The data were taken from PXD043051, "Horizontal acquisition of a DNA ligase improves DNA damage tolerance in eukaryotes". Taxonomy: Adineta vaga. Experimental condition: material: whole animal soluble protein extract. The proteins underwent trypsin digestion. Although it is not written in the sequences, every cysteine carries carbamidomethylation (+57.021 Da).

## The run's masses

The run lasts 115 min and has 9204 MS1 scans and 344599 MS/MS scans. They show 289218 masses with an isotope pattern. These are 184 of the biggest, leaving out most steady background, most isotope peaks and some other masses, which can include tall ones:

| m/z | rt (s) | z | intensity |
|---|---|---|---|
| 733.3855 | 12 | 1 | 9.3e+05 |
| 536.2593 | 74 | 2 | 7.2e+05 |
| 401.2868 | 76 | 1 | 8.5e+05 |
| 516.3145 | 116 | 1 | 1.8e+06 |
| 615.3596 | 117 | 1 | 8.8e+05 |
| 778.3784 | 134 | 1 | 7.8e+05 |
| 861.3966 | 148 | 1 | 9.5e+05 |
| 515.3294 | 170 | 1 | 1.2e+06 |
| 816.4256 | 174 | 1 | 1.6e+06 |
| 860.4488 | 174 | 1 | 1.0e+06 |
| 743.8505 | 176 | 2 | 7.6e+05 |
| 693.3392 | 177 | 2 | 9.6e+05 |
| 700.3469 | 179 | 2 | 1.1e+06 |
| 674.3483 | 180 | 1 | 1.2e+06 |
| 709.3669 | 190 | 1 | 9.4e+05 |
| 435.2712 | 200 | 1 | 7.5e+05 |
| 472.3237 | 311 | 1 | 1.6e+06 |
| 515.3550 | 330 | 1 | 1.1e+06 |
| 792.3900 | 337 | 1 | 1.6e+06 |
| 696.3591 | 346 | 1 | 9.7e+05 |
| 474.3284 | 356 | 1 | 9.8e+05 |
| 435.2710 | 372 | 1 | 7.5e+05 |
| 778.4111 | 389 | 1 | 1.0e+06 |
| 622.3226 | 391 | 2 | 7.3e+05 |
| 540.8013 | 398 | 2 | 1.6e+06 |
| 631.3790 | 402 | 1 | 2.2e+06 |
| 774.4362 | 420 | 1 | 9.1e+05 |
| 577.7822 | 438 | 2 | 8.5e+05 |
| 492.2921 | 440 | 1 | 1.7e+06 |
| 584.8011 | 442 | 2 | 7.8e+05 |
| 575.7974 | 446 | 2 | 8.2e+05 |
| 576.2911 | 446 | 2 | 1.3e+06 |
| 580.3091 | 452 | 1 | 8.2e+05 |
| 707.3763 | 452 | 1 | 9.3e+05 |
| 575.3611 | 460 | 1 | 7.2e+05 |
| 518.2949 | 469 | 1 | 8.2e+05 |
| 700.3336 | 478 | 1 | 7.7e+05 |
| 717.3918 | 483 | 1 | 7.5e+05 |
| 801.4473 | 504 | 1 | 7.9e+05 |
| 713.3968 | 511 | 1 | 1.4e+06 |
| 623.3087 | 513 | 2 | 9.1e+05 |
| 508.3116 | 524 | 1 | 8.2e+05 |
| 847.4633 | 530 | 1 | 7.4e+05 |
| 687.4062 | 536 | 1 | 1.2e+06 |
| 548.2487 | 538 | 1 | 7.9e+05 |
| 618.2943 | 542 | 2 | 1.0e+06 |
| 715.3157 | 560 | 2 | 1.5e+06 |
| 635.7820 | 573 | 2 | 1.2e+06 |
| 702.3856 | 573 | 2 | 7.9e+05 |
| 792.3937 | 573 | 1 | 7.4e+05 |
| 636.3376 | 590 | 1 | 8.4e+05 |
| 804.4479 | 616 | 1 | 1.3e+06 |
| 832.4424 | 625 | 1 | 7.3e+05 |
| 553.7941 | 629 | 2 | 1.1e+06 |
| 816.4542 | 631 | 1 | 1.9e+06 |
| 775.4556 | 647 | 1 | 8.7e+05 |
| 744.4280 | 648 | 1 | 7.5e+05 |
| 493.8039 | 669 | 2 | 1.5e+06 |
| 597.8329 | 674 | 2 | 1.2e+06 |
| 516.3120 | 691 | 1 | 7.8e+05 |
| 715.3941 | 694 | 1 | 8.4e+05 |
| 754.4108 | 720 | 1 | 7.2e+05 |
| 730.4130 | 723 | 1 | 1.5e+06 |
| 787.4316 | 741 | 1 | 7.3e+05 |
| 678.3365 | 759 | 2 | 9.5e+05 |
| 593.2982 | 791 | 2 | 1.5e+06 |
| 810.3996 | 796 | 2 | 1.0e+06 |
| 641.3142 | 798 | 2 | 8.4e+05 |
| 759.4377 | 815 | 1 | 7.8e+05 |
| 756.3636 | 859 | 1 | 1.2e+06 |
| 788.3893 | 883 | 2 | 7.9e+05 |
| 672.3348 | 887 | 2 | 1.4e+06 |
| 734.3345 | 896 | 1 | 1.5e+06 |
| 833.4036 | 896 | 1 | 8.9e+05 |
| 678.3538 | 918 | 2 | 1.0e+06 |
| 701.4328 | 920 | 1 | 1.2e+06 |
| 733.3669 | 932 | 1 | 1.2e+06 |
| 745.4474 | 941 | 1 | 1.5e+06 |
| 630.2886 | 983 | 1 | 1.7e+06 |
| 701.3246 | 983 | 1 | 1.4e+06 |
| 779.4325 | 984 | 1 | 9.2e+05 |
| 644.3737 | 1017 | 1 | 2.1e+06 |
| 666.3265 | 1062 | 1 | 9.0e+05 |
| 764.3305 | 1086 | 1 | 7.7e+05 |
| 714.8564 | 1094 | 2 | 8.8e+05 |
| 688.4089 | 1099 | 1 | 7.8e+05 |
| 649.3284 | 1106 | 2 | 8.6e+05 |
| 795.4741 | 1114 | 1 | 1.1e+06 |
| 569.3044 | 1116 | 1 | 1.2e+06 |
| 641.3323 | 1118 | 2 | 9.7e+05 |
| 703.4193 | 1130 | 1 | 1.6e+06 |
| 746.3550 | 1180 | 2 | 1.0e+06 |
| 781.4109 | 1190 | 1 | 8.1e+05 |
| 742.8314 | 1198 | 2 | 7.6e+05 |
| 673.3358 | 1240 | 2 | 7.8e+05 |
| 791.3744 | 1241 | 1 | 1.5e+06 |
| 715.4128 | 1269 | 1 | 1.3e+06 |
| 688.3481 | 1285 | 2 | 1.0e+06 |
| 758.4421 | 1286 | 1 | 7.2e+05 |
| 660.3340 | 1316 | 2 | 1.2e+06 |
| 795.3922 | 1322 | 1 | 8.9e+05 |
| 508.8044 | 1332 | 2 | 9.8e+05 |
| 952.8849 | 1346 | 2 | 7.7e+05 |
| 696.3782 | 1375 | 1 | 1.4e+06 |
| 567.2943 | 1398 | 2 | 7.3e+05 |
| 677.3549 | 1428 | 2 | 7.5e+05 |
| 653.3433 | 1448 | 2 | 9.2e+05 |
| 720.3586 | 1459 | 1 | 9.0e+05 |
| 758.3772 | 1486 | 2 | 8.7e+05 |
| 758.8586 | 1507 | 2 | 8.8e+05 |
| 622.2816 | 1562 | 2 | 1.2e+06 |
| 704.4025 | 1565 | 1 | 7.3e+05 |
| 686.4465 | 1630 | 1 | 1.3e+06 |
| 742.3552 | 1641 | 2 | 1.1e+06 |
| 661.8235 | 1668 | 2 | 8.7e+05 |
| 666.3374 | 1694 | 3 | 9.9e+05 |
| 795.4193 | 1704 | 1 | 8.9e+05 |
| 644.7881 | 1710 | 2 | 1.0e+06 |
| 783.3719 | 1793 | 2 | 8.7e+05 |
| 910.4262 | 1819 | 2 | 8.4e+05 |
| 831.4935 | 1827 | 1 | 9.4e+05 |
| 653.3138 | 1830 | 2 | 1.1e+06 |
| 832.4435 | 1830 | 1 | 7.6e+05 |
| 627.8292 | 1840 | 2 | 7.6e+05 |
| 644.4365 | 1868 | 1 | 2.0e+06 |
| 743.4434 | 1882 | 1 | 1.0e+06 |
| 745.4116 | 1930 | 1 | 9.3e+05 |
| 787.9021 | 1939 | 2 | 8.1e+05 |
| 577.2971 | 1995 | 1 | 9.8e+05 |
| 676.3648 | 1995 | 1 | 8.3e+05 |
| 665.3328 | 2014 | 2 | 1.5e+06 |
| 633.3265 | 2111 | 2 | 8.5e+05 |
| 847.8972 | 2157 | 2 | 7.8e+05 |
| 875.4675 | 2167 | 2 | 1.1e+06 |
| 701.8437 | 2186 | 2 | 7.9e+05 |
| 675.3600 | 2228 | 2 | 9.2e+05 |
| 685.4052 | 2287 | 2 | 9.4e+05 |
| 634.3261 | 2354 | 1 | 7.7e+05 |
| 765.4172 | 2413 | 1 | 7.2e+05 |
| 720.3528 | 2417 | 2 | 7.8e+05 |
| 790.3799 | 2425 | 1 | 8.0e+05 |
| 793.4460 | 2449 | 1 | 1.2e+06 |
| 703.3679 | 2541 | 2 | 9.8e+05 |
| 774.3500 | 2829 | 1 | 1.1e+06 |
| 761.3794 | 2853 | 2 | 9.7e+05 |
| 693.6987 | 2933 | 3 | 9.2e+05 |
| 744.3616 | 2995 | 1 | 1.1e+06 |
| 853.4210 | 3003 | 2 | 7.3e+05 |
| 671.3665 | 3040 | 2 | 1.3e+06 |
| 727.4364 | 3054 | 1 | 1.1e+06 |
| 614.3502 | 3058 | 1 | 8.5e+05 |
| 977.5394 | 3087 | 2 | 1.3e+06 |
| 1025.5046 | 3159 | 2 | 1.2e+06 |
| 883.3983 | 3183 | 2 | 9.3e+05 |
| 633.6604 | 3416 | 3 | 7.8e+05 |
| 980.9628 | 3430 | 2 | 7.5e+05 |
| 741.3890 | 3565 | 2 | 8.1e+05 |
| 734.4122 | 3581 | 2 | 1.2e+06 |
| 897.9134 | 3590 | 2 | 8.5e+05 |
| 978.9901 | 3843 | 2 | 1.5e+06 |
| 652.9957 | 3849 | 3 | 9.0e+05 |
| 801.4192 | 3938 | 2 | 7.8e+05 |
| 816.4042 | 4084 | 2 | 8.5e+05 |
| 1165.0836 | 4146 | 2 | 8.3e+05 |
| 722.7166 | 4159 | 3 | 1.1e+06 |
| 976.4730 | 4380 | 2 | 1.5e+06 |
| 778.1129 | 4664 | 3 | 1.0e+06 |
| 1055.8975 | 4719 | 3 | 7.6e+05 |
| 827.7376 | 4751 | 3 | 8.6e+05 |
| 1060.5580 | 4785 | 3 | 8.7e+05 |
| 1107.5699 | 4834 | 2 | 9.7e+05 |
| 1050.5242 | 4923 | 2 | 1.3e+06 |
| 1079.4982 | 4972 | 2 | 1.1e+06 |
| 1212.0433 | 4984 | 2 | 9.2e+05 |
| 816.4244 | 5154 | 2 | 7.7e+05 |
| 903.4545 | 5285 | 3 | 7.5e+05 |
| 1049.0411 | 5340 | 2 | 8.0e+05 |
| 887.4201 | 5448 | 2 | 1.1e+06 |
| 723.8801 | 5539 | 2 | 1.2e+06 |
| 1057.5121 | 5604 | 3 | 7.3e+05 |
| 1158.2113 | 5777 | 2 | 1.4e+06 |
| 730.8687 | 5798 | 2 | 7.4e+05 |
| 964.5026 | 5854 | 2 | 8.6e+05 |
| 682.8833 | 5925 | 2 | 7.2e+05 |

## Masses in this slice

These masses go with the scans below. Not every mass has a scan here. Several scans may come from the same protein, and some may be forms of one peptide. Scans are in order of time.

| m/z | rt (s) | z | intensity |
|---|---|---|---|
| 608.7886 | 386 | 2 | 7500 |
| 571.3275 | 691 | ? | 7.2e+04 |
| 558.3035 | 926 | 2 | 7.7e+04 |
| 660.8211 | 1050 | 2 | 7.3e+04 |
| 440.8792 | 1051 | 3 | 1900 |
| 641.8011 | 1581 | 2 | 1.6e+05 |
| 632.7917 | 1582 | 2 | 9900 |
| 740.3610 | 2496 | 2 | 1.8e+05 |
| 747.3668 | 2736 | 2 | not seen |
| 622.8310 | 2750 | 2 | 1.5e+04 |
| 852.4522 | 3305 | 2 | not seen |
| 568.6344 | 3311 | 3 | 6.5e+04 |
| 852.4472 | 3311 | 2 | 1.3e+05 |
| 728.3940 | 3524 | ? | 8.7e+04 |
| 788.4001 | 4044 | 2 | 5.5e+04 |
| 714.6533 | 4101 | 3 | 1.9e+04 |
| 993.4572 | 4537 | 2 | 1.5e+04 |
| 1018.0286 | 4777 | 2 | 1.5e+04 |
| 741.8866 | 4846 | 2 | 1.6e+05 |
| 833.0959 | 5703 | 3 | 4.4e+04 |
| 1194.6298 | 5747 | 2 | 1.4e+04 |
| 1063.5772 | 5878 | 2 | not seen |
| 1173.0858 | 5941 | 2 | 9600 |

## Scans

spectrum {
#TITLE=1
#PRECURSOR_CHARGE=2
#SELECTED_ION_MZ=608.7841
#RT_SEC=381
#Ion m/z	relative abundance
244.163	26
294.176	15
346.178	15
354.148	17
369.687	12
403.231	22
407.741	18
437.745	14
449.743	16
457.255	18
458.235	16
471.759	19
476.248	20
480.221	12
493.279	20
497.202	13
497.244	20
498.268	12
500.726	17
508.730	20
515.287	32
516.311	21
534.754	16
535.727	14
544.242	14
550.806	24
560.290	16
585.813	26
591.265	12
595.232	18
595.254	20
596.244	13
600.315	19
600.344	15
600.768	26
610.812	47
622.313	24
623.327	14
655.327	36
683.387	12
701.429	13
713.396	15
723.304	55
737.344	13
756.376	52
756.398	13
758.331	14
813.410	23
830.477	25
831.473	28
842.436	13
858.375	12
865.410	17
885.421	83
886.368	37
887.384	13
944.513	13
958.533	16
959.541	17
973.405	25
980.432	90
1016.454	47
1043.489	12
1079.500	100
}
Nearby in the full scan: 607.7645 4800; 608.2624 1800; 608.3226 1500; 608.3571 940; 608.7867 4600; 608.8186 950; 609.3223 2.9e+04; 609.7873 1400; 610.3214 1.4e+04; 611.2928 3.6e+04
Annotated peaks:
244.163 → y2
476.248 → y4-H2O
480.221 → b4
535.727 → b9++
595.254 → b5
622.313 → y5
723.304 → b6
737.344 → y6
858.375 → a7
865.410 → y7
886.368 → b7
973.405 → b8
980.432 → y8
1079.500 → y9
Sequences that fit: {"HVDQDQYSPK": 0.99}

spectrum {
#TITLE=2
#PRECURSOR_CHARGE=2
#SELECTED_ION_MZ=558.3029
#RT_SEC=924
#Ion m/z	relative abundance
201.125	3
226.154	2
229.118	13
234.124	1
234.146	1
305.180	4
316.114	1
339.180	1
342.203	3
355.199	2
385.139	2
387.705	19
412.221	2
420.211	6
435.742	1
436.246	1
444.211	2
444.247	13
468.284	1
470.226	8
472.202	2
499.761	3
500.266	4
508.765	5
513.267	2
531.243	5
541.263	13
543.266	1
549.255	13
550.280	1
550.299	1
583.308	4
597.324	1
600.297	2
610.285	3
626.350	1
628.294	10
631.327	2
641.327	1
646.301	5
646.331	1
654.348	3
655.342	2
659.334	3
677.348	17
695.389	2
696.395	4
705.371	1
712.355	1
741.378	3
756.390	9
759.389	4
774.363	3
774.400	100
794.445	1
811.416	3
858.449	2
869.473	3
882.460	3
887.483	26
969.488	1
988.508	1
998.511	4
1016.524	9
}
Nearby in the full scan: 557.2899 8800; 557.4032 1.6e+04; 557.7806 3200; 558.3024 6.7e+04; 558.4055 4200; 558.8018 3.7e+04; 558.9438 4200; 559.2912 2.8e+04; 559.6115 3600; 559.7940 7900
Annotated peaks:
201.125 → a2
226.154 → int. PK
229.118 → b2
234.146 → y2
305.180 → y3
316.114 → int. EDA
339.180 → y6++
342.203 → b3
355.199 → int. PKE
387.705 → y7++
420.211 → y4
444.211 → int. KEDA
444.247 → y8++
468.284 → int. ELPK
470.226 → int. PKED
499.761 → y9-H2O++
500.266 → y9-H2O++ isotope
508.765 → y9++
531.243 → y5-H2O
541.263 → int. PKEDA
549.255 → y5
628.294 → int. PKEDAS
659.334 → y6-H2O
677.348 → y6
696.395 → b6
756.390 → y7-H2O
774.400 → y7
811.416 → b7
869.473 → y8-H2O
882.460 → b8
887.483 → y8
969.488 → b9
998.511 → y9-H2O
1016.524 → y9
Sequences that fit: {"VELPKEDASK": 0.99}

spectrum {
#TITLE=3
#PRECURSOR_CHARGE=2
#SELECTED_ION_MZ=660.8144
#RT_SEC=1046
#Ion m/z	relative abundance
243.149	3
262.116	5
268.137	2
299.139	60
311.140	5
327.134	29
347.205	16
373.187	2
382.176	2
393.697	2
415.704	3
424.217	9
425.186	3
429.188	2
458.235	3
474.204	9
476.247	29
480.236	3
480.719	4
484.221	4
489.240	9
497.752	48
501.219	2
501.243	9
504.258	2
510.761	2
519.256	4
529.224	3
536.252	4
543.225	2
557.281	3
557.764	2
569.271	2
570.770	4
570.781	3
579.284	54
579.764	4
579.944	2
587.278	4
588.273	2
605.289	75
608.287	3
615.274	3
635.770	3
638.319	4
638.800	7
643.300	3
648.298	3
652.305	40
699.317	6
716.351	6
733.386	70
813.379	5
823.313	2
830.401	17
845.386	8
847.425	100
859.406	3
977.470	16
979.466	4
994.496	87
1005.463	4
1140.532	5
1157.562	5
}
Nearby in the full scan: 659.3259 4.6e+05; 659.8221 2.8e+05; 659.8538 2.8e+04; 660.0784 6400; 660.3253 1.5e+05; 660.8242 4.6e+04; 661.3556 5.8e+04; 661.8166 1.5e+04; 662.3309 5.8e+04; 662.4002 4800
Annotated peaks:
299.139 → a2
311.140 → int. YF
327.134 → b2
347.205 → y3
415.704 → y7-NH3++
424.217 → y7++
425.186 → int. YFN
458.235 → y4-H2O
474.204 → b3
476.247 → y4
489.240 → y8-NH3++
497.752 → y8++
519.256 → int. FNKE
570.770 → y9-NH3++
579.284 → y9++
587.278 → y5-H2O
605.289 → y5
652.305 → precursor-NH3++
699.317 → b5-NH3
733.386 → y6
830.401 → y7-NH3
845.386 → b6
847.425 → y7
977.470 → y8-NH3
994.496 → y8
1140.532 → y9-NH3
1157.562 → y9
Sequences that fit: {"YYFNKEEATR": 0.99}

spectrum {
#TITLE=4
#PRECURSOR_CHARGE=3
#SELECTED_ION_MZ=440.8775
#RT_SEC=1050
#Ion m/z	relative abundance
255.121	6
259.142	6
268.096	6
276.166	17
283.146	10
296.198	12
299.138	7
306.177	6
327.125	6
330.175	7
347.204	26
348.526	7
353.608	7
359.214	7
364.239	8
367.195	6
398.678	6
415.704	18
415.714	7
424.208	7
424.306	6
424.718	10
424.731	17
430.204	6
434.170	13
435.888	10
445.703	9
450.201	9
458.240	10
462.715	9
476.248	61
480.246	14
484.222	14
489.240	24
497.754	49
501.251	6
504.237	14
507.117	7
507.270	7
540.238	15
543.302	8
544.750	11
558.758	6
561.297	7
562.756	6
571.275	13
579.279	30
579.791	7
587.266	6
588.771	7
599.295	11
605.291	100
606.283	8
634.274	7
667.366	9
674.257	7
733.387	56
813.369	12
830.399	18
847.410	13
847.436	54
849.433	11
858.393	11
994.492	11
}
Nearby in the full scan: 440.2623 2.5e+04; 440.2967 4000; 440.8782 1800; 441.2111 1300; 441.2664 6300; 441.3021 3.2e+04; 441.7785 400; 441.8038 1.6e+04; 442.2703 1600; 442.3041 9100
The same neutral mass as scan 3, at another charge and at about the same time. The peaks in common include scan 3's y3, y4, y5, y6, y7, y8, y8++ and y9++.
Annotated peaks:
259.142 → y2-NH3
276.166 → y2
283.146 → y7+++
299.138 → a2
330.175 → y3-NH3
347.204 → y3
367.195 → y6++
415.704 → y7-NH3++
458.240 → y4-H2O
476.248 → y4
489.240 → y8-NH3++
497.754 → y8++
579.279 → y9++
605.291 → y5
733.387 → y6
830.399 → y7-NH3
847.436 → y7
994.492 → y8
Sequences that fit: {"YYFNKEEATR": 0.99}

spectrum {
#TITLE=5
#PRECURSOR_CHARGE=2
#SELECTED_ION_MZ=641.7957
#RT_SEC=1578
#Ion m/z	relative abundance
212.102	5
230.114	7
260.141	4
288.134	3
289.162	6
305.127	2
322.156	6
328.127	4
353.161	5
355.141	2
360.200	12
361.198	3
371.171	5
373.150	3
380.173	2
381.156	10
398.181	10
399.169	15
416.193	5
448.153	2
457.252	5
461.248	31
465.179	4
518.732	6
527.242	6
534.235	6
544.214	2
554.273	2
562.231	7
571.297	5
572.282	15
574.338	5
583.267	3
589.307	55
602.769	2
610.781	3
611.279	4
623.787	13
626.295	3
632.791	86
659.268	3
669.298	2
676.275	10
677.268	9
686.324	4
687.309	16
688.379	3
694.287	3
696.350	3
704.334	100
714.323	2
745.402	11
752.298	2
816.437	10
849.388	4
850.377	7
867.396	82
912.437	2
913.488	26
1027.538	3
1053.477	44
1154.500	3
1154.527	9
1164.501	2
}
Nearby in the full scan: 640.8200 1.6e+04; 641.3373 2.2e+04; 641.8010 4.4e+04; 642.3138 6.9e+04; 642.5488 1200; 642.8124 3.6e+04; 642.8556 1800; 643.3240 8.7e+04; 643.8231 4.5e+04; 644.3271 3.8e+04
Annotated peaks:
212.102 → b2-H2O
230.114 → b2
260.141 → int. TW-CO
288.134 → int. TW
289.162 → y2
360.200 → y3
398.181 → b3-H2O
399.169 → b3-NH3
416.193 → b3
461.248 → y4
465.179 → int. WYD
518.732 → y8-NH3++
527.242 → y8++
562.231 → b4-NH3
571.297 → y5-H2O
572.282 → y5-NH3
589.307 → y5
632.791 → precursor-H2O++
676.275 → b5-H2O
686.324 → y6-H2O
687.309 → y6-NH3
694.287 → b5
704.334 → y6
849.388 → y7-H2O
850.377 → y7-NH3
867.396 → y7
1053.477 → y8
1154.527 → y9
Sequences that fit: {"QTWYDQTANR": 0.99}

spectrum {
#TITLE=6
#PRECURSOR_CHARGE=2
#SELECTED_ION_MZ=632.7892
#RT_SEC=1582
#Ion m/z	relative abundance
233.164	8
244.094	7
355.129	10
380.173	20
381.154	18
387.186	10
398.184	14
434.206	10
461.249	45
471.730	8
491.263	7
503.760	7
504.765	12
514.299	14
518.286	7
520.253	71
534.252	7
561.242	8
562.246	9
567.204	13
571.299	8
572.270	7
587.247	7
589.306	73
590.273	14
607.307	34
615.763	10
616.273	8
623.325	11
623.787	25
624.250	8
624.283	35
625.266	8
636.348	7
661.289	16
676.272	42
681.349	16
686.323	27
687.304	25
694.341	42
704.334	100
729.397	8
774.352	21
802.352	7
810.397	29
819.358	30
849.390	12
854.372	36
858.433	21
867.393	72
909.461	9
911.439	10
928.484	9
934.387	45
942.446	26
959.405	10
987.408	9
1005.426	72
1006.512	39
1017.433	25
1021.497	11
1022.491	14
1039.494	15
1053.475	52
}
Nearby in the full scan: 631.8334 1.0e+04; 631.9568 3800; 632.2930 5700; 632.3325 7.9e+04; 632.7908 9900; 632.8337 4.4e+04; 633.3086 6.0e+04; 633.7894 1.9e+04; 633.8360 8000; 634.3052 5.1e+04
Relative to scan 5, the neutral mass is about 18.01 Da lighter. Shared peaks include that scan's y4, y5, y6, y7 and y8. Moved by the same mass: that scan's b3 to 398.184, b5 to 676.272.
Annotated peaks:
244.094 → int. DQ
380.173 → b3-H2O
381.154 → b3-NH3
398.184 → b3
434.206 → y7++
461.249 → y4
561.242 → b4
571.299 → y5-H2O
572.270 → y5-NH3
589.306 → y5
623.787 → precursor-H2O++
624.283 → precursor-NH3++
676.272 → b5
686.323 → y6-H2O
687.304 → y6-NH3
704.334 → y6
849.390 → y7-H2O
867.393 → y7
959.405 → b8-NH3
1053.475 → y8
Sequences that fit: {"QT[Dehydrated]WYDQTANR": 0.90}

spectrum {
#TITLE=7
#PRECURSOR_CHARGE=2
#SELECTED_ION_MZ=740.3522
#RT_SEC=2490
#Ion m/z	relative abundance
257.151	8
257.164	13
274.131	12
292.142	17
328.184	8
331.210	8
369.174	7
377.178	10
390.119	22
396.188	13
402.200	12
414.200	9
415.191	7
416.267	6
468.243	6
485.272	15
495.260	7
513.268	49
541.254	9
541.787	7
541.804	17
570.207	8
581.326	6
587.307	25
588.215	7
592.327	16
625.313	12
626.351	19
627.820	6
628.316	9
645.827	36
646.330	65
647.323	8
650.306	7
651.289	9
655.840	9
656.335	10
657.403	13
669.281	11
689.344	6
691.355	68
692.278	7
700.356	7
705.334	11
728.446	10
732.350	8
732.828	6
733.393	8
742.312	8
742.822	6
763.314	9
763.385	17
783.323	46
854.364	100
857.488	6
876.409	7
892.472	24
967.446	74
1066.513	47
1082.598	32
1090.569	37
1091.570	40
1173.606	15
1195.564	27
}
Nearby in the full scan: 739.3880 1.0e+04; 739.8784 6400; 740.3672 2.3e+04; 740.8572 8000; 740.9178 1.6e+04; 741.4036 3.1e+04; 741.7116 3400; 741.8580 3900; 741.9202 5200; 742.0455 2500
Annotated peaks:
328.184 → int. VEV
377.178 → y3
396.188 → b5-H2O
414.200 → b5
485.272 → a6
495.260 → b6-H2O
513.268 → b6
626.351 → b7
669.281 → y5
783.323 → y6
854.364 → y7
967.446 → y8
1066.513 → y9
1195.564 → y10
Sequences that fit: {"AGGVEVIANEYSDR": 0.90}

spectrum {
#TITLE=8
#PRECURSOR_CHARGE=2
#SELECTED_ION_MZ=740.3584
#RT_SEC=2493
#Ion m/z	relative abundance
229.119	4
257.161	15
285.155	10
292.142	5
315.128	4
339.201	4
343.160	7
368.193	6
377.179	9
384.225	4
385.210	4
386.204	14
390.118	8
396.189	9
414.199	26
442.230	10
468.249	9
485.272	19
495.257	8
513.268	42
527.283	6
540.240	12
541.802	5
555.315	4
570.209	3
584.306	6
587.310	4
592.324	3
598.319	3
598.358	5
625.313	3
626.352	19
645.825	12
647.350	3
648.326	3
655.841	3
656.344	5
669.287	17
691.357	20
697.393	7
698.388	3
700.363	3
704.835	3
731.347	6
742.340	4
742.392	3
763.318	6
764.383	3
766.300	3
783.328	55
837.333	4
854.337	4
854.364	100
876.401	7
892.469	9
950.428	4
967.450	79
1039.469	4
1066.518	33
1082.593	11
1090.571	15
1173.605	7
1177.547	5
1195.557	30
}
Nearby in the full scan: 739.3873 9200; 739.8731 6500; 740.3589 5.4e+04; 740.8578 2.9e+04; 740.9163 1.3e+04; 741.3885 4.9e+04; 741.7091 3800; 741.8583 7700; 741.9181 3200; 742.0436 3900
The same precursor as scan 7 and at about the same time. Recurring here: that scan's b7, y3, y5, y6, y7, y8, y9 and y10.
Annotated peaks:
229.119 → int. VE
257.161 → a4
285.155 → b4
315.128 → int. ANE
343.160 → int. GGVE
377.179 → y3
385.210 → int. GVEV
386.204 → a5
396.189 → b5-H2O
414.199 → b5
485.272 → a6
495.257 → b6-H2O
513.268 → b6
540.240 → y4
598.358 → a7
626.352 → b7
669.287 → y5
697.393 → b8
704.835 → y13++
731.347 → precursor-H2O++
766.300 → y6-NH3
783.328 → y6
837.333 → y7-NH3
854.364 → y7
950.428 → y8-NH3
967.450 → y8
1066.518 → y9
1177.547 → y10-H2O
1195.557 → y10
Sequences that fit: {"AGGVEVIANEYSDR": 0.99}

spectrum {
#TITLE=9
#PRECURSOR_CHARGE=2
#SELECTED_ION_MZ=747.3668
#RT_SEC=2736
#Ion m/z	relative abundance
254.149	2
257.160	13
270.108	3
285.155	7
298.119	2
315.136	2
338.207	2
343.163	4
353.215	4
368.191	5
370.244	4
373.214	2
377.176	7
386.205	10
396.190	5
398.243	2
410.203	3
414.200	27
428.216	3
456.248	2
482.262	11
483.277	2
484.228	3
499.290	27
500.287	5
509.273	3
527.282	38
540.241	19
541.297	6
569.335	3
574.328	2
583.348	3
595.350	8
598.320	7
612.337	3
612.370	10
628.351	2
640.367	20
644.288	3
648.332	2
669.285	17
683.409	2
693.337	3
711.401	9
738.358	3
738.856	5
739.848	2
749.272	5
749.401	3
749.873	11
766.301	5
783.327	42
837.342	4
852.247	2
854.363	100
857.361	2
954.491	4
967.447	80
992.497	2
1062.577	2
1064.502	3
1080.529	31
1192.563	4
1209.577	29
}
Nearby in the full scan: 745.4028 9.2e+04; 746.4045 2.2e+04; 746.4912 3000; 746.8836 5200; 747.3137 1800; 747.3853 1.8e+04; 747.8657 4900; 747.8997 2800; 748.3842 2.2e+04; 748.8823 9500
Annotated peaks:
257.160 → a4
285.155 → b4
343.163 → int. GGVE
377.176 → y3
386.205 → a5
396.190 → b5-H2O
414.200 → b5
428.216 → int. IANE
484.228 → y8++
499.290 → a6
509.273 → b6-H2O
527.282 → b6
540.241 → y4
612.370 → a7
640.367 → b7
669.285 → y5
683.409 → a8
711.401 → b8
738.358 → precursor-H2O++
738.856 → precursor-NH3++
766.301 → y6-NH3
783.327 → y6
837.342 → y7-NH3
854.363 → y7
954.491 → b10
967.447 → y8
1080.529 → y9
1192.563 → y10-NH3
1209.577 → y10
Sequences that fit: {"AGGVEIIANEYSDR": 0.99}

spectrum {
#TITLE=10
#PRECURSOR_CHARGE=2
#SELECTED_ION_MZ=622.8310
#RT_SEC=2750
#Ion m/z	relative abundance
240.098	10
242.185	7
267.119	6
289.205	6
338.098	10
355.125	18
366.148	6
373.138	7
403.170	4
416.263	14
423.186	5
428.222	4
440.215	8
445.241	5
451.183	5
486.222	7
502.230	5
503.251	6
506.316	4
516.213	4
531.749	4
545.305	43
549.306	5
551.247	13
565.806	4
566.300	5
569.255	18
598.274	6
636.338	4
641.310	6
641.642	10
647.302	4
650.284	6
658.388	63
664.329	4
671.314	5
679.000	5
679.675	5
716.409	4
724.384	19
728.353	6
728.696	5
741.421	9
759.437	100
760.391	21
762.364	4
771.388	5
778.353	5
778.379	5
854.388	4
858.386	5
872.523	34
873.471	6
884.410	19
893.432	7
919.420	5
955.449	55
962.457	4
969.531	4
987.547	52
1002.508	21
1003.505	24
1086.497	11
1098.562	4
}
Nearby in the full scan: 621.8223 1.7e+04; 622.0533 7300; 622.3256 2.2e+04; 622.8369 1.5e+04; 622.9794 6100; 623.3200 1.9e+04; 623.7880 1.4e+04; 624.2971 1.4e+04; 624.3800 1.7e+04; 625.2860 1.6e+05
Annotated peaks:
240.098 → b2-H2O
355.125 → b3-H2O
373.138 → b3
416.263 → y3
486.222 → b4
545.305 → y4
549.306 → y9-H2O++
569.255 → b5-H2O
658.388 → y5
741.421 → y6-H2O
759.437 → y6
872.523 → y7
969.531 → y8-H2O
987.547 → y8
Sequences that fit: {"EQDLTLEQLR": 0.98}

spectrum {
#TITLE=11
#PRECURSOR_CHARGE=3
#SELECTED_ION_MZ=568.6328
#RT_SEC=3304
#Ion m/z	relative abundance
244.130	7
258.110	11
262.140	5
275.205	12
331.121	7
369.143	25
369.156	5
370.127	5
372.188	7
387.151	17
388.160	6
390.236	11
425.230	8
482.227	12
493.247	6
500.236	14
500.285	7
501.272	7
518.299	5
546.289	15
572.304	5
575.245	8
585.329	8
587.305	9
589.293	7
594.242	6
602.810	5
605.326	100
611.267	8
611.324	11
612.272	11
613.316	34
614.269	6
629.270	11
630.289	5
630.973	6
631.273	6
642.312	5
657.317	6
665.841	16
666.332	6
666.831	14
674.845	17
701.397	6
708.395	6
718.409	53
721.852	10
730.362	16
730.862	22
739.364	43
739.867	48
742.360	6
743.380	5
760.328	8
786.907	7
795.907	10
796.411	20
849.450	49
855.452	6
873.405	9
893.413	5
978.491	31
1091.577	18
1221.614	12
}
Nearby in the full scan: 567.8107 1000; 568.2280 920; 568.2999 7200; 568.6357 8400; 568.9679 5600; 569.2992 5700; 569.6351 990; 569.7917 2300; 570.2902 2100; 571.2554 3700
Annotated peaks:
244.130 → int. DK
258.110 → int. EQ
275.205 → y2
369.143 → int. EQE-H2O
372.188 → int. QDK
387.151 → int. EQE
390.236 → y3
425.230 → y7++
493.247 → y12+++
500.236 → int. IEQE
500.285 → y4-H2O
501.272 → y4-NH3
518.299 → y4
546.289 → y9++
585.329 → a5
587.305 → y5-H2O
605.326 → y5
613.316 → b5
665.841 → y11-H2O++
666.332 → y11-NH3++
674.845 → y11++
708.395 → b6-H2O
718.409 → y6
730.362 → y12-H2O++
730.862 → y12-NH3++
739.364 → y12++
739.867 → y12++ isotope
786.907 → y13-H2O++
795.907 → y13++
849.450 → y7
855.452 → b7
978.491 → y8
1091.577 → y9
Sequences that fit: {"LIEQELEMISQDKK": 0.99}

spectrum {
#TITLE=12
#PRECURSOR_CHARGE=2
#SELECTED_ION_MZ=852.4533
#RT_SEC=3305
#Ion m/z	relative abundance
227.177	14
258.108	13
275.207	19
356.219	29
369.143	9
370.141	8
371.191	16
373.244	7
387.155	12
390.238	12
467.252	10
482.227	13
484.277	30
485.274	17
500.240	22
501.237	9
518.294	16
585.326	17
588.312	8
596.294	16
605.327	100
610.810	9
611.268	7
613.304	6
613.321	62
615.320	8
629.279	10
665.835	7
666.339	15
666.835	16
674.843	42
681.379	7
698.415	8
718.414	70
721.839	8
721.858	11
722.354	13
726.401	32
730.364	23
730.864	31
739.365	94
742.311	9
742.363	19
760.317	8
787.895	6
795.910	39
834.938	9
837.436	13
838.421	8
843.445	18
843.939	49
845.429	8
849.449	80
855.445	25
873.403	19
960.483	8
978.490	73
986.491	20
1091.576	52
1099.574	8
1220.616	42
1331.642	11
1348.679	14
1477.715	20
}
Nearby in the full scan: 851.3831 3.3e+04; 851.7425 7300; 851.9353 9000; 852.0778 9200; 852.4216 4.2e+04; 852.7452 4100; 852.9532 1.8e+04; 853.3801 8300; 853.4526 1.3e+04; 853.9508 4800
Same neutral mass as scan 11, in a different charge state and at about the same time. Recurring here: that scan's y5, y6, y7, y8, y9, y11++, y12++ and y13++.
Annotated peaks:
227.177 → b2
258.108 → int. EQ
275.207 → y2
356.219 → b3
369.143 → int. EQE-H2O
371.191 → int. IEQ
387.155 → int. EQE
390.238 → y3
467.252 → b4-NH3
484.277 → b4
500.240 → int. IEQE
518.294 → y4
585.326 → a5
596.294 → b5-NH3
605.327 → y5
610.810 → y10++
613.321 → b5
665.835 → y11-H2O++
666.339 → y11-NH3++
674.843 → y11++
718.414 → y6
726.401 → b6
730.364 → y12-H2O++
730.864 → y12-NH3++
739.365 → y12++
795.910 → y13++
837.436 → b7-H2O
838.421 → b7-NH3
843.445 → precursor-H2O++
843.939 → precursor-NH3++
849.449 → y7
855.445 → b7
960.483 → y8-H2O
978.490 → y8
986.491 → b8
1091.576 → y9
1099.574 → b9
1220.616 → y10
1331.642 → y11-NH3
1348.679 → y11
1477.715 → y12
Sequences that fit: {"LIEQELEMISQDKK": 0.99}

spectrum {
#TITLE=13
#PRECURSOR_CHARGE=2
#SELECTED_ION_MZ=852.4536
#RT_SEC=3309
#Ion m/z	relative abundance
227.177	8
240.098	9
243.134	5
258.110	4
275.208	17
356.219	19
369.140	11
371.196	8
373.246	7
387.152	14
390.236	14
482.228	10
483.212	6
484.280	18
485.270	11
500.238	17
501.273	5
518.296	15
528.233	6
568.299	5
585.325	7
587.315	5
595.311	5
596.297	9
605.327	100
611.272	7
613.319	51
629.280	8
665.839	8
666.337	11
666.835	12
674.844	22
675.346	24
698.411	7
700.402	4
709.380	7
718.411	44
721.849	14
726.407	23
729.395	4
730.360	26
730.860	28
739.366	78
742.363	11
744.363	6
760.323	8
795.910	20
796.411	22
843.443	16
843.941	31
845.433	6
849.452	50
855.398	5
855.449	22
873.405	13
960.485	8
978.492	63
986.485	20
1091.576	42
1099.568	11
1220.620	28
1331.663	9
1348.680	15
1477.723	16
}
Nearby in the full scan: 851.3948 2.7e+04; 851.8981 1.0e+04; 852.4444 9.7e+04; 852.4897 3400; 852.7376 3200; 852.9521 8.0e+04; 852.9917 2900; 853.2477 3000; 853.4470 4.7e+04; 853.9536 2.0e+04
The same precursor as scan 12 and at about the same time. The peaks in common include that scan's y8, y9, y10, y11, y11++, y12, y12++ and y13++.
Annotated peaks:
227.177 → b2
240.098 → int. EQ-H2O
243.134 → int. IE
258.110 → int. EQ
275.208 → y2
356.219 → b3
369.140 → int. EQE-H2O
371.196 → int. IEQ
387.152 → int. EQE
390.236 → y3
484.280 → b4
500.238 → int. IEQE
501.273 → y4-NH3
518.296 → y4
585.325 → a5
587.315 → y5-H2O
595.311 → b5-H2O
596.297 → b5-NH3
605.327 → y5
613.319 → b5
665.839 → y11-H2O++
666.337 → y11-NH3++
666.835 → y11-NH3++ isotope
674.844 → y11++
675.346 → y11++ isotope
698.411 → a6
700.402 → y6-H2O
709.380 → b6-NH3
718.411 → y6
726.407 → b6
730.360 → y12-H2O++
730.860 → y12-NH3++
739.366 → y12++
795.910 → y13++
796.411 → y13++ isotope
843.443 → precursor-H2O++
843.941 → precursor-NH3++
849.452 → y7
855.449 → b7
960.485 → y8-H2O
978.492 → y8
986.485 → b8
1091.576 → y9
1099.568 → b9
1220.620 → y10
1331.663 → y11-NH3
1348.680 → y11
1477.723 → y12
Sequences that fit: {"LIEQELEMISQDKK": 0.99}

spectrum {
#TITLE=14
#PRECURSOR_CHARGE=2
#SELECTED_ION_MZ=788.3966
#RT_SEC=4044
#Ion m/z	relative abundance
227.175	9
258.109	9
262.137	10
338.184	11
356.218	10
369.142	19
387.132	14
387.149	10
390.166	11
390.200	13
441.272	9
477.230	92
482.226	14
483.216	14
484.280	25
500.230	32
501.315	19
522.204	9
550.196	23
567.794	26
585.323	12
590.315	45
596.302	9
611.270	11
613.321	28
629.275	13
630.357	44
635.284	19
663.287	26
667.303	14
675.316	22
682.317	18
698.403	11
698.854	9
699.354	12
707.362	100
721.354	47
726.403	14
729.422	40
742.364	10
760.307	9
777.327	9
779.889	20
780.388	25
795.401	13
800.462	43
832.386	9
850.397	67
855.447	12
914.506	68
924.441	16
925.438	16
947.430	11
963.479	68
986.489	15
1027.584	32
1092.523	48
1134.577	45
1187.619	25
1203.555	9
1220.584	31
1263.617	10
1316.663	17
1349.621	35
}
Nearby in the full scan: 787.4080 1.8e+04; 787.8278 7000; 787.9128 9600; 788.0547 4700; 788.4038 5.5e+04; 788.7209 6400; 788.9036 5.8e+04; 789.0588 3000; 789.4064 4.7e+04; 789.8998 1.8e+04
Relative to scan 11, the neutral mass is about 128.10 Da lighter. Recurring here: scan 11's b5 and b7. Moved by the same mass: that scan's y3 to 262.137 (y2 here), y4 to 390.200 (y3 here), y5 to 477.230 (y4 here), y6 to 590.315 (y5 here), y7 to 721.354 (y6 here).
Annotated peaks:
227.175 → b2
258.109 → int. EQ
262.137 → y2
356.218 → b3
369.142 → int. EQE-H2O
387.149 → int. EQE
390.200 → y3
477.230 → y4
484.280 → b4
585.323 → a5
590.315 → y5
613.321 → b5
675.316 → y11++
721.354 → y6
726.403 → b6
779.889 → precursor-NH3++
780.388 → precursor-NH3++ isotope
832.386 → y7-H2O
850.397 → y7
855.447 → b7
963.479 → y8
986.489 → b8
1092.523 → y9
1203.555 → y10-NH3
1220.584 → y10
1349.621 → y11
Sequences that fit: {"LIEQELEMISQDK": 0.99}

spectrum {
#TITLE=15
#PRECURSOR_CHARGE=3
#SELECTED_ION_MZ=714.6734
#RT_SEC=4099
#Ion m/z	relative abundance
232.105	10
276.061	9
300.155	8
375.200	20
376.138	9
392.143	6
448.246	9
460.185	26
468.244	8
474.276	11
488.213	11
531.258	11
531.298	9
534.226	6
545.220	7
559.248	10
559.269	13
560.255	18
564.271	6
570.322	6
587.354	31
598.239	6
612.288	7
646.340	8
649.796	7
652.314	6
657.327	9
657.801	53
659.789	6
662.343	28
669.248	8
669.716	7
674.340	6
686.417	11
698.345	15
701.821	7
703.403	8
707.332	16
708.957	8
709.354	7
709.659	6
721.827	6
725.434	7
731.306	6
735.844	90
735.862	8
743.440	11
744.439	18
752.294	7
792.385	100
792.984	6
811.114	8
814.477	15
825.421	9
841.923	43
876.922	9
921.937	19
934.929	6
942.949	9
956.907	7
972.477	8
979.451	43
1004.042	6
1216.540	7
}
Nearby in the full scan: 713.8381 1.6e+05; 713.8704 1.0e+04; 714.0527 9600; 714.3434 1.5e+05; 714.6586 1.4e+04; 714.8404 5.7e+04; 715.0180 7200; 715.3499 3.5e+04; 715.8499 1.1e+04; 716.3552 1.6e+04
Annotated peaks:
300.155 → b3
460.185 → b4
488.213 → int. IDCV
531.258 → a5
531.298 → y4
559.248 → b5
657.801 → y10++
707.332 → y11++
735.844 → y12++
792.385 → y13++
841.923 → y14++
921.937 → y15++
979.451 → y16++
Sequences that fit: {"AIDCVIGVPCYFTDAERR": 0.90}

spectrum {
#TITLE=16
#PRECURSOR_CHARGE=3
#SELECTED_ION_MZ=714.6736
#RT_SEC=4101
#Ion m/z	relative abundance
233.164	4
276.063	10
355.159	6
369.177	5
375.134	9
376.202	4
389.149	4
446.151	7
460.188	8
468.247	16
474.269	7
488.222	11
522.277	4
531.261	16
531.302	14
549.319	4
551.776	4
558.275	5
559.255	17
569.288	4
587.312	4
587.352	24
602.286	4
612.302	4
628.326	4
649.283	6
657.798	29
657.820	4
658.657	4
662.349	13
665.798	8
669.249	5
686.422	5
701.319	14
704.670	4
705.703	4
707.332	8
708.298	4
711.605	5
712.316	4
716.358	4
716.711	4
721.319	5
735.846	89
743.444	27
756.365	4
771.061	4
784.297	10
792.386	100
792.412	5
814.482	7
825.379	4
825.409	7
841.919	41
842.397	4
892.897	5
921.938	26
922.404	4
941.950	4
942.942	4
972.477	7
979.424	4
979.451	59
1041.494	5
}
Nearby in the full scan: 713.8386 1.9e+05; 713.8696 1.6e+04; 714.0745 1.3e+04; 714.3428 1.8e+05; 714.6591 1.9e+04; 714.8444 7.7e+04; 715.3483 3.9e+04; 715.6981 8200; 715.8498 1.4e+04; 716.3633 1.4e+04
The same precursor as scan 15 and at about the same time. Recurring here: that scan's y4, y10++, y11++, y12++, y13++, y14++, y15++ and y16++.
Annotated peaks:
276.063 → int. DC
375.134 → int. DCV
389.149 → int. IDC
460.188 → b4
531.261 → a5
531.302 → y4
559.255 → b5
649.283 → y10-NH3++
657.798 → y10++
707.332 → y11++
735.846 → y12++
784.297 → int. PCYFTD
792.386 → y13++
841.919 → y14++
921.938 → y15++
979.451 → y16++
Sequences that fit: {"AIDCVIGVPCYFTDAERR": 0.90}

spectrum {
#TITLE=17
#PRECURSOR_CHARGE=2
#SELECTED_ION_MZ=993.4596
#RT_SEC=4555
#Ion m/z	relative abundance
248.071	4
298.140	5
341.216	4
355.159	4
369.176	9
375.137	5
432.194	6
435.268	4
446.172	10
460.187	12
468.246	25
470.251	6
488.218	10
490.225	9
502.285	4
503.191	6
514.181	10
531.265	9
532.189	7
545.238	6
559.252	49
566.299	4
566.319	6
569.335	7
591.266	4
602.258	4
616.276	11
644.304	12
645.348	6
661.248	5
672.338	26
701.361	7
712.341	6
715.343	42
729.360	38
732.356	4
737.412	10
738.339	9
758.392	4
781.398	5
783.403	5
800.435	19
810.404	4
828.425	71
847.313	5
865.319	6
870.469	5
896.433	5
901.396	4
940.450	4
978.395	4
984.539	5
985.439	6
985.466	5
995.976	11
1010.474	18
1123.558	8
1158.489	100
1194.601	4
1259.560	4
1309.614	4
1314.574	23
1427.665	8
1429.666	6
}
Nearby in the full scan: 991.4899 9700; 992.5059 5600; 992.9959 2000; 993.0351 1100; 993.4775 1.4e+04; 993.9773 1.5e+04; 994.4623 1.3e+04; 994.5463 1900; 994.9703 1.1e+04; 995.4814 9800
Annotated peaks:
432.194 → a4
460.187 → b4
488.218 → int. IDCV
490.225 → y4
559.252 → b5
591.266 → y5
672.338 → b6
701.361 → a7
729.360 → b7
738.339 → y6
800.435 → a8
810.404 → b8-H2O
828.425 → b8
901.396 → y7
1158.489 → y9
1314.574 → y11
1427.665 → y12
Sequences that fit: {"AIDCVIGVPCYFTDAER": 0.99}

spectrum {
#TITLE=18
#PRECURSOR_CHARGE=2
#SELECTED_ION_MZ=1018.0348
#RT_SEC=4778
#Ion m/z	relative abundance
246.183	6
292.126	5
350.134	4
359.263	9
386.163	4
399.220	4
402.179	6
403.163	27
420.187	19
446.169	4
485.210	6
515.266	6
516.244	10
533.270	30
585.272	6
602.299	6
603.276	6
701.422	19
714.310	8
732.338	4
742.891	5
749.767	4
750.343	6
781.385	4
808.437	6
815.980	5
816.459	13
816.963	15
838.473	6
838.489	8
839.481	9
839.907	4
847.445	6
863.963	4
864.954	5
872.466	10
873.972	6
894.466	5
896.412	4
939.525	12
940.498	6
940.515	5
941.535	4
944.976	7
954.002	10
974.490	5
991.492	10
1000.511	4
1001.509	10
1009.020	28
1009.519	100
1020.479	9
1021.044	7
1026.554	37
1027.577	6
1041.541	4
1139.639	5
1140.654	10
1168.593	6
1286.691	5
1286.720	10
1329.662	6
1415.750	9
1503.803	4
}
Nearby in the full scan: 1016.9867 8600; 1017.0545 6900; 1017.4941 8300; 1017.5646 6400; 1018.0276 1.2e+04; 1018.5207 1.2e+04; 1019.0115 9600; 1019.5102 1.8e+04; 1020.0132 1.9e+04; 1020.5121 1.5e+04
Annotated peaks: no assignments
Sequences that fit: not identified

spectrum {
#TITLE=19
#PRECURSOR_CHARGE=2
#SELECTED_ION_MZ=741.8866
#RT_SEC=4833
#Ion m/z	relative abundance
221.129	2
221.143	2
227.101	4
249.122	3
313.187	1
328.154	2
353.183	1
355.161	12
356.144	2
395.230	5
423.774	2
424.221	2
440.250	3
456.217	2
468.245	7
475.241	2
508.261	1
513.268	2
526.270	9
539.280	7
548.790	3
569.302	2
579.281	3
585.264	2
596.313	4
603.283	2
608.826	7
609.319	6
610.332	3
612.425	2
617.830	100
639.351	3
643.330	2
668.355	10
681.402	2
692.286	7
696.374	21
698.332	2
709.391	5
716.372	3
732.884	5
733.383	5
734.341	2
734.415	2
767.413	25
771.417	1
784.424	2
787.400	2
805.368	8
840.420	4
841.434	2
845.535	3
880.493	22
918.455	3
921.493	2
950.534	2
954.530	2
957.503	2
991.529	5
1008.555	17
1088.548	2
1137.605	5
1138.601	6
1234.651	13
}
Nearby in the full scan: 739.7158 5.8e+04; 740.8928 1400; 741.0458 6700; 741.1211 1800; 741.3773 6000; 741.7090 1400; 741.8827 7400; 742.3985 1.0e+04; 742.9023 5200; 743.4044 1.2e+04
Annotated peaks:
221.129 → a2
227.101 → int. PE
249.122 → b2
313.187 → int. QIA
328.154 → int. TPE
355.161 → int. PEQ
395.230 → y3
468.245 → int. PEQI
508.261 → y4-H2O
526.270 → y4
539.280 → int. PEQIA
569.302 → y10++
585.264 → b5-H2O
603.283 → b5
608.826 → y11-H2O++
609.319 → y11-NH3++
617.830 → y11++
639.351 → y5
668.355 → y12++
696.374 → y6
716.372 → b6
732.884 → precursor-H2O++
733.383 → precursor-NH3++
767.413 → y7
787.400 → b7
880.493 → y8
957.503 → b9
991.529 → y9-NH3
1008.555 → y9
1088.548 → b10
1137.605 → y10
1138.601 → y10 isotope
1234.651 → y11
Sequences that fit: {"FTPEQIAGIMFTK": 0.99}

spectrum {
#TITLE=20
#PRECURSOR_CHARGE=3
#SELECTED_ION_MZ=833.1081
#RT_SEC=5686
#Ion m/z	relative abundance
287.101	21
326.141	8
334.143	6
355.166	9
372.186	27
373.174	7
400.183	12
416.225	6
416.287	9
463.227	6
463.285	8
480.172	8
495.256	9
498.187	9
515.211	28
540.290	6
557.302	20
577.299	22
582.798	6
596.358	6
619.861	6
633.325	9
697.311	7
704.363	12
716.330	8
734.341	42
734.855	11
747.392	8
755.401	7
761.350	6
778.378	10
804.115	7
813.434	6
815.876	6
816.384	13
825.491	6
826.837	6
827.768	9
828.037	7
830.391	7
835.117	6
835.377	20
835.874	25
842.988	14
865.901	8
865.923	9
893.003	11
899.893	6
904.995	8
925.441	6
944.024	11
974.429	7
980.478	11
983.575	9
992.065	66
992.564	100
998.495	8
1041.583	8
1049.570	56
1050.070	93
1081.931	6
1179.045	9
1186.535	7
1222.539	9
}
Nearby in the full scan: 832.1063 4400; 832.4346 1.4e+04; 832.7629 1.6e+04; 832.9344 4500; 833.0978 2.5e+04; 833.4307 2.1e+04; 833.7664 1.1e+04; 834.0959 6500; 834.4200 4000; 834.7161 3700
Annotated peaks:
287.101 → b3
372.186 → y3-H2O
373.174 → y3-NH3
400.183 → b4
498.187 → b5-NH3
515.211 → b5
893.003 → y16++
992.065 → y18++
992.564 → y18++ isotope
1049.570 → y19++
1050.070 → y19++ isotope
Sequences that fit: {"GDNIDPTTLNILASLVDLNKDQK": 0.60}

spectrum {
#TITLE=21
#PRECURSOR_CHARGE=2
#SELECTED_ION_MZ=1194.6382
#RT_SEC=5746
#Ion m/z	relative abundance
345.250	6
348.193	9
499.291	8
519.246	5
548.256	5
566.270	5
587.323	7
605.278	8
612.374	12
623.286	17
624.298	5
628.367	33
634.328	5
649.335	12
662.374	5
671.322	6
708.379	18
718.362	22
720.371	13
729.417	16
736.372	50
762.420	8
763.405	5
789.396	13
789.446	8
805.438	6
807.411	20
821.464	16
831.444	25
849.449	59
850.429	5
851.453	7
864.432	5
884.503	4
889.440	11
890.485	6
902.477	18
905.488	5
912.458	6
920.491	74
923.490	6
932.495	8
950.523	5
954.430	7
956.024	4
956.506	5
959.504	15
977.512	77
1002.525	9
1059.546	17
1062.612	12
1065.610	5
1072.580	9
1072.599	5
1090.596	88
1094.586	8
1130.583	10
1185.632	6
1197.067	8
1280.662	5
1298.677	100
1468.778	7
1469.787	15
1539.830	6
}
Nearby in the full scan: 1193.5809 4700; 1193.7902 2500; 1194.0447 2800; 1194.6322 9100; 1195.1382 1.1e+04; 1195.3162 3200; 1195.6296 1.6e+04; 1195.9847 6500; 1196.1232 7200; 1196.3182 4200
Annotated peaks:
345.250 → y3
348.193 → b3
548.256 → b5-H2O
566.270 → b5
605.278 → b6-H2O
623.286 → b6
628.367 → y6
708.379 → a7
718.362 → b7-H2O
729.417 → y7
736.372 → b7
821.464 → a8
831.444 → b8-H2O
849.449 → b8
889.440 → y8
902.477 → b9-H2O
920.491 → b9
959.504 → b10-H2O
977.512 → b10
1002.525 → y9
1059.546 → y10
1072.580 → b11-H2O
1090.596 → b11
1094.586 → y22++
1130.583 → y11
1185.632 → precursor-H2O++
1280.662 → y13-H2O
1298.677 → y13
1468.778 → y15
1539.830 → y16
Sequences that fit: {"SLFMSGLLAGIPAAGLCTPADVVK": 0.99}

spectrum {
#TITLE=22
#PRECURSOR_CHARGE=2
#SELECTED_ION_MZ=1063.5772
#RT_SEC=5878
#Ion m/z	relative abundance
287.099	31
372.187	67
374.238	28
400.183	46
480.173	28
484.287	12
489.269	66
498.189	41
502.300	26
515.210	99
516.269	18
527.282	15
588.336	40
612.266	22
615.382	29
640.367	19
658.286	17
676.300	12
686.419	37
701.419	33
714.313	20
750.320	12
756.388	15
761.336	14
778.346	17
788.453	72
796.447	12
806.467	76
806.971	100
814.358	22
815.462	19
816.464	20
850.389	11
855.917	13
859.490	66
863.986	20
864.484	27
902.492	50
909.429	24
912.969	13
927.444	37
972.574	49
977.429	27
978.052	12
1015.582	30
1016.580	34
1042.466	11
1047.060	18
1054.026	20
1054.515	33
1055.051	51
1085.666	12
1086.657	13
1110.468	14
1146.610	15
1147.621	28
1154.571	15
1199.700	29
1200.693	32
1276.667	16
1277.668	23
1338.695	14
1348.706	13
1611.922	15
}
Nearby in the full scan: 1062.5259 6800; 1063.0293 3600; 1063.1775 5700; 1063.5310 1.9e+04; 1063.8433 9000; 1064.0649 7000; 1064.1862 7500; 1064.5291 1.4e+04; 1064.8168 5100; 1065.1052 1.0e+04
Annotated peaks:
287.099 → b3
372.187 → a4
374.238 → y3
400.183 → b4
489.269 → y4
498.189 → b5-NH3
515.210 → b5
527.282 → int. PTTLN
588.336 → y5
612.266 → b6
640.367 → int. PTTLNI
701.419 → y6
788.453 → y7
806.467 → y15++
806.971 → y15++ isotope
814.358 → b8
859.490 → y8
863.986 → y16++
864.484 → y16++ isotope
909.429 → b9-H2O
927.444 → b9
972.574 → y9
1055.051 → precursor-NH3++
1085.666 → y10
1154.571 → b11
1199.700 → y11
1200.693 → y11 isotope
1338.695 → b13
1611.922 → y15
Sequences that fit: {"GDNIDPTTLNILASLVDLNK": 0.99}

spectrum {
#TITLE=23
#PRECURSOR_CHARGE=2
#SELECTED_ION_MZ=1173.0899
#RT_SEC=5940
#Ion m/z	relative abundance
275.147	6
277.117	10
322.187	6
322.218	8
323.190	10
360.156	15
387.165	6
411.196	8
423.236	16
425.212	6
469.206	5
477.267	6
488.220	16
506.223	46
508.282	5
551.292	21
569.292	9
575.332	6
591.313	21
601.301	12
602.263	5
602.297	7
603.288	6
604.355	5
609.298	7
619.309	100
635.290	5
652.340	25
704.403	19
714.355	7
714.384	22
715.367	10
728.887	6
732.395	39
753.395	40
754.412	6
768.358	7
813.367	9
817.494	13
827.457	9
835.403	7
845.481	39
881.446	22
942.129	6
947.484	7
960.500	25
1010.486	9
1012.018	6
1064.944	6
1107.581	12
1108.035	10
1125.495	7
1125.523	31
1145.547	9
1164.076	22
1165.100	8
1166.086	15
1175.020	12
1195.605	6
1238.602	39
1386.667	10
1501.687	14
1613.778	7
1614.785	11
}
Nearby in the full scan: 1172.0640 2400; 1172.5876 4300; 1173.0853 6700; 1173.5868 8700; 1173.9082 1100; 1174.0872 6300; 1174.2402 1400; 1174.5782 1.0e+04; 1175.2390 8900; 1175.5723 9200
Annotated peaks:
277.117 → b2
322.187 → y2
360.156 → b3-H2O
423.236 → y3
488.220 → b4-H2O
506.223 → b4
551.292 → y4
591.313 → a5
601.301 → b5-H2O
619.309 → b5
652.340 → y5
714.384 → b6-H2O
715.367 → b6-NH3
732.395 → b6
753.395 → y6
827.457 → b7-H2O
845.481 → b7
881.446 → y7
960.500 → b8
1010.486 → y8
1107.581 → b9
1125.523 → y9
1164.076 → precursor-H2O++
1238.602 → y10
1613.778 → y13
1614.785 → y13 isotope
Sequences that fit: {"EFTQILLDFIDEQTTQTFR": 0.99}

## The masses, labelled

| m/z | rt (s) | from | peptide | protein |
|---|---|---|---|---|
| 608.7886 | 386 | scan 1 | HVDQDQYSPK | EF-hand domain-containing protein (A0A813TCN2) |
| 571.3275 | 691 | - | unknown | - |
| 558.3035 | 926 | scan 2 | VELPKEDASK | a variant or close relative of Uncharacterized protein (A0A813QQ19) |
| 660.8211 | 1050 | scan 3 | YYFNKEEATR | Uncharacterized protein (A0A815YW09) |
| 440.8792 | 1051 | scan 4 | YYFNKEEATR | Uncharacterized protein (A0A815YW09) |
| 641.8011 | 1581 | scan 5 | QTWYDQTANR | a variant or close relative of Uncharacterized protein (A0A813QQ19) |
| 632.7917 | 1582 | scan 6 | QT[Dehydrated]WYDQTANR | a variant or close relative of Uncharacterized protein (A0A813QQ19) |
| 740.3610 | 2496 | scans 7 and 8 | AGGVEVIANEYSDR | Uncharacterized protein (A0A813QQ19) |
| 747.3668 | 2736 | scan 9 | AGGVEIIANEYSDR | a variant or close relative of Uncharacterized protein (A0A813QQ19) |
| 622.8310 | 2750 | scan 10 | EQDLTLEQLR | Uncharacterized protein (A0A815YW09) |
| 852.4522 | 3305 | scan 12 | LIEQELEMISQDKK | a variant or close relative of Uncharacterized protein (A0A813QQ19) |
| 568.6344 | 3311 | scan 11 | LIEQELEMISQDKK | a variant or close relative of Uncharacterized protein (A0A813QQ19) |
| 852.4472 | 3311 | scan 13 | LIEQELEMISQDKK | a variant or close relative of Uncharacterized protein (A0A813QQ19) |
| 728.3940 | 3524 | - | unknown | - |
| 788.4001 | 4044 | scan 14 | LIEQELEMISQDK | a variant or close relative of Uncharacterized protein (A0A813QQ19) |
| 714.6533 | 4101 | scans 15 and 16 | AIDCVIGVPCYFTDAERR | a variant or close relative of Uncharacterized protein (A0A813QQ19) |
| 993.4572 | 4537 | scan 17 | AIDCVIGVPCYFTDAER | a variant or close relative of Uncharacterized protein (A0A813QQ19) |
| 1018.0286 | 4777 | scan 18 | unknown | - |
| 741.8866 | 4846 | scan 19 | FTPEQIAGIMFTK | Uncharacterized protein (A0A813QQ19) |
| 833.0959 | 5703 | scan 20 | GDNIDPTTLNILASLVDLNKDQK (uncertain) | EF-hand domain-containing protein (A0A813TCN2), if the peptide is right |
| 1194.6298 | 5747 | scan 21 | SLFMSGLLAGIPAAGLCTPADVVK | EF-hand domain-containing protein (A0A813TCN2) |
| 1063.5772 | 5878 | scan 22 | GDNIDPTTLNILASLVDLNK | EF-hand domain-containing protein (A0A813TCN2) |
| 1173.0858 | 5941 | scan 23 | EFTQILLDFIDEQTTQTFR | a variant or close relative of EF-hand domain-containing protein (A0A813TCN2) |

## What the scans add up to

- Scans 1, 21, 22 and 23: 4 peptides of EF-hand domain-containing protein (OKA104_LOCUS2863, A0A813TCN2, Adineta steineri) or of its close relatives. Scan 20 may belong here too.
- Scans 2, 5, 6, 7, 8, 9, 11, 12, 13, 14, 15, 16, 17 and 19: 9 peptides of Uncharacterized protein (EDS130_LOCUS3337, A0A813QQ19, Adineta ricciae) or of its close relatives.
- Scans 3, 4 and 10: 2 peptides of Uncharacterized protein (BJG266_LOCUS32310, A0A815YW09, Adineta steineri). These scans cover residues 409-418 and 504-513 of its 561 residues.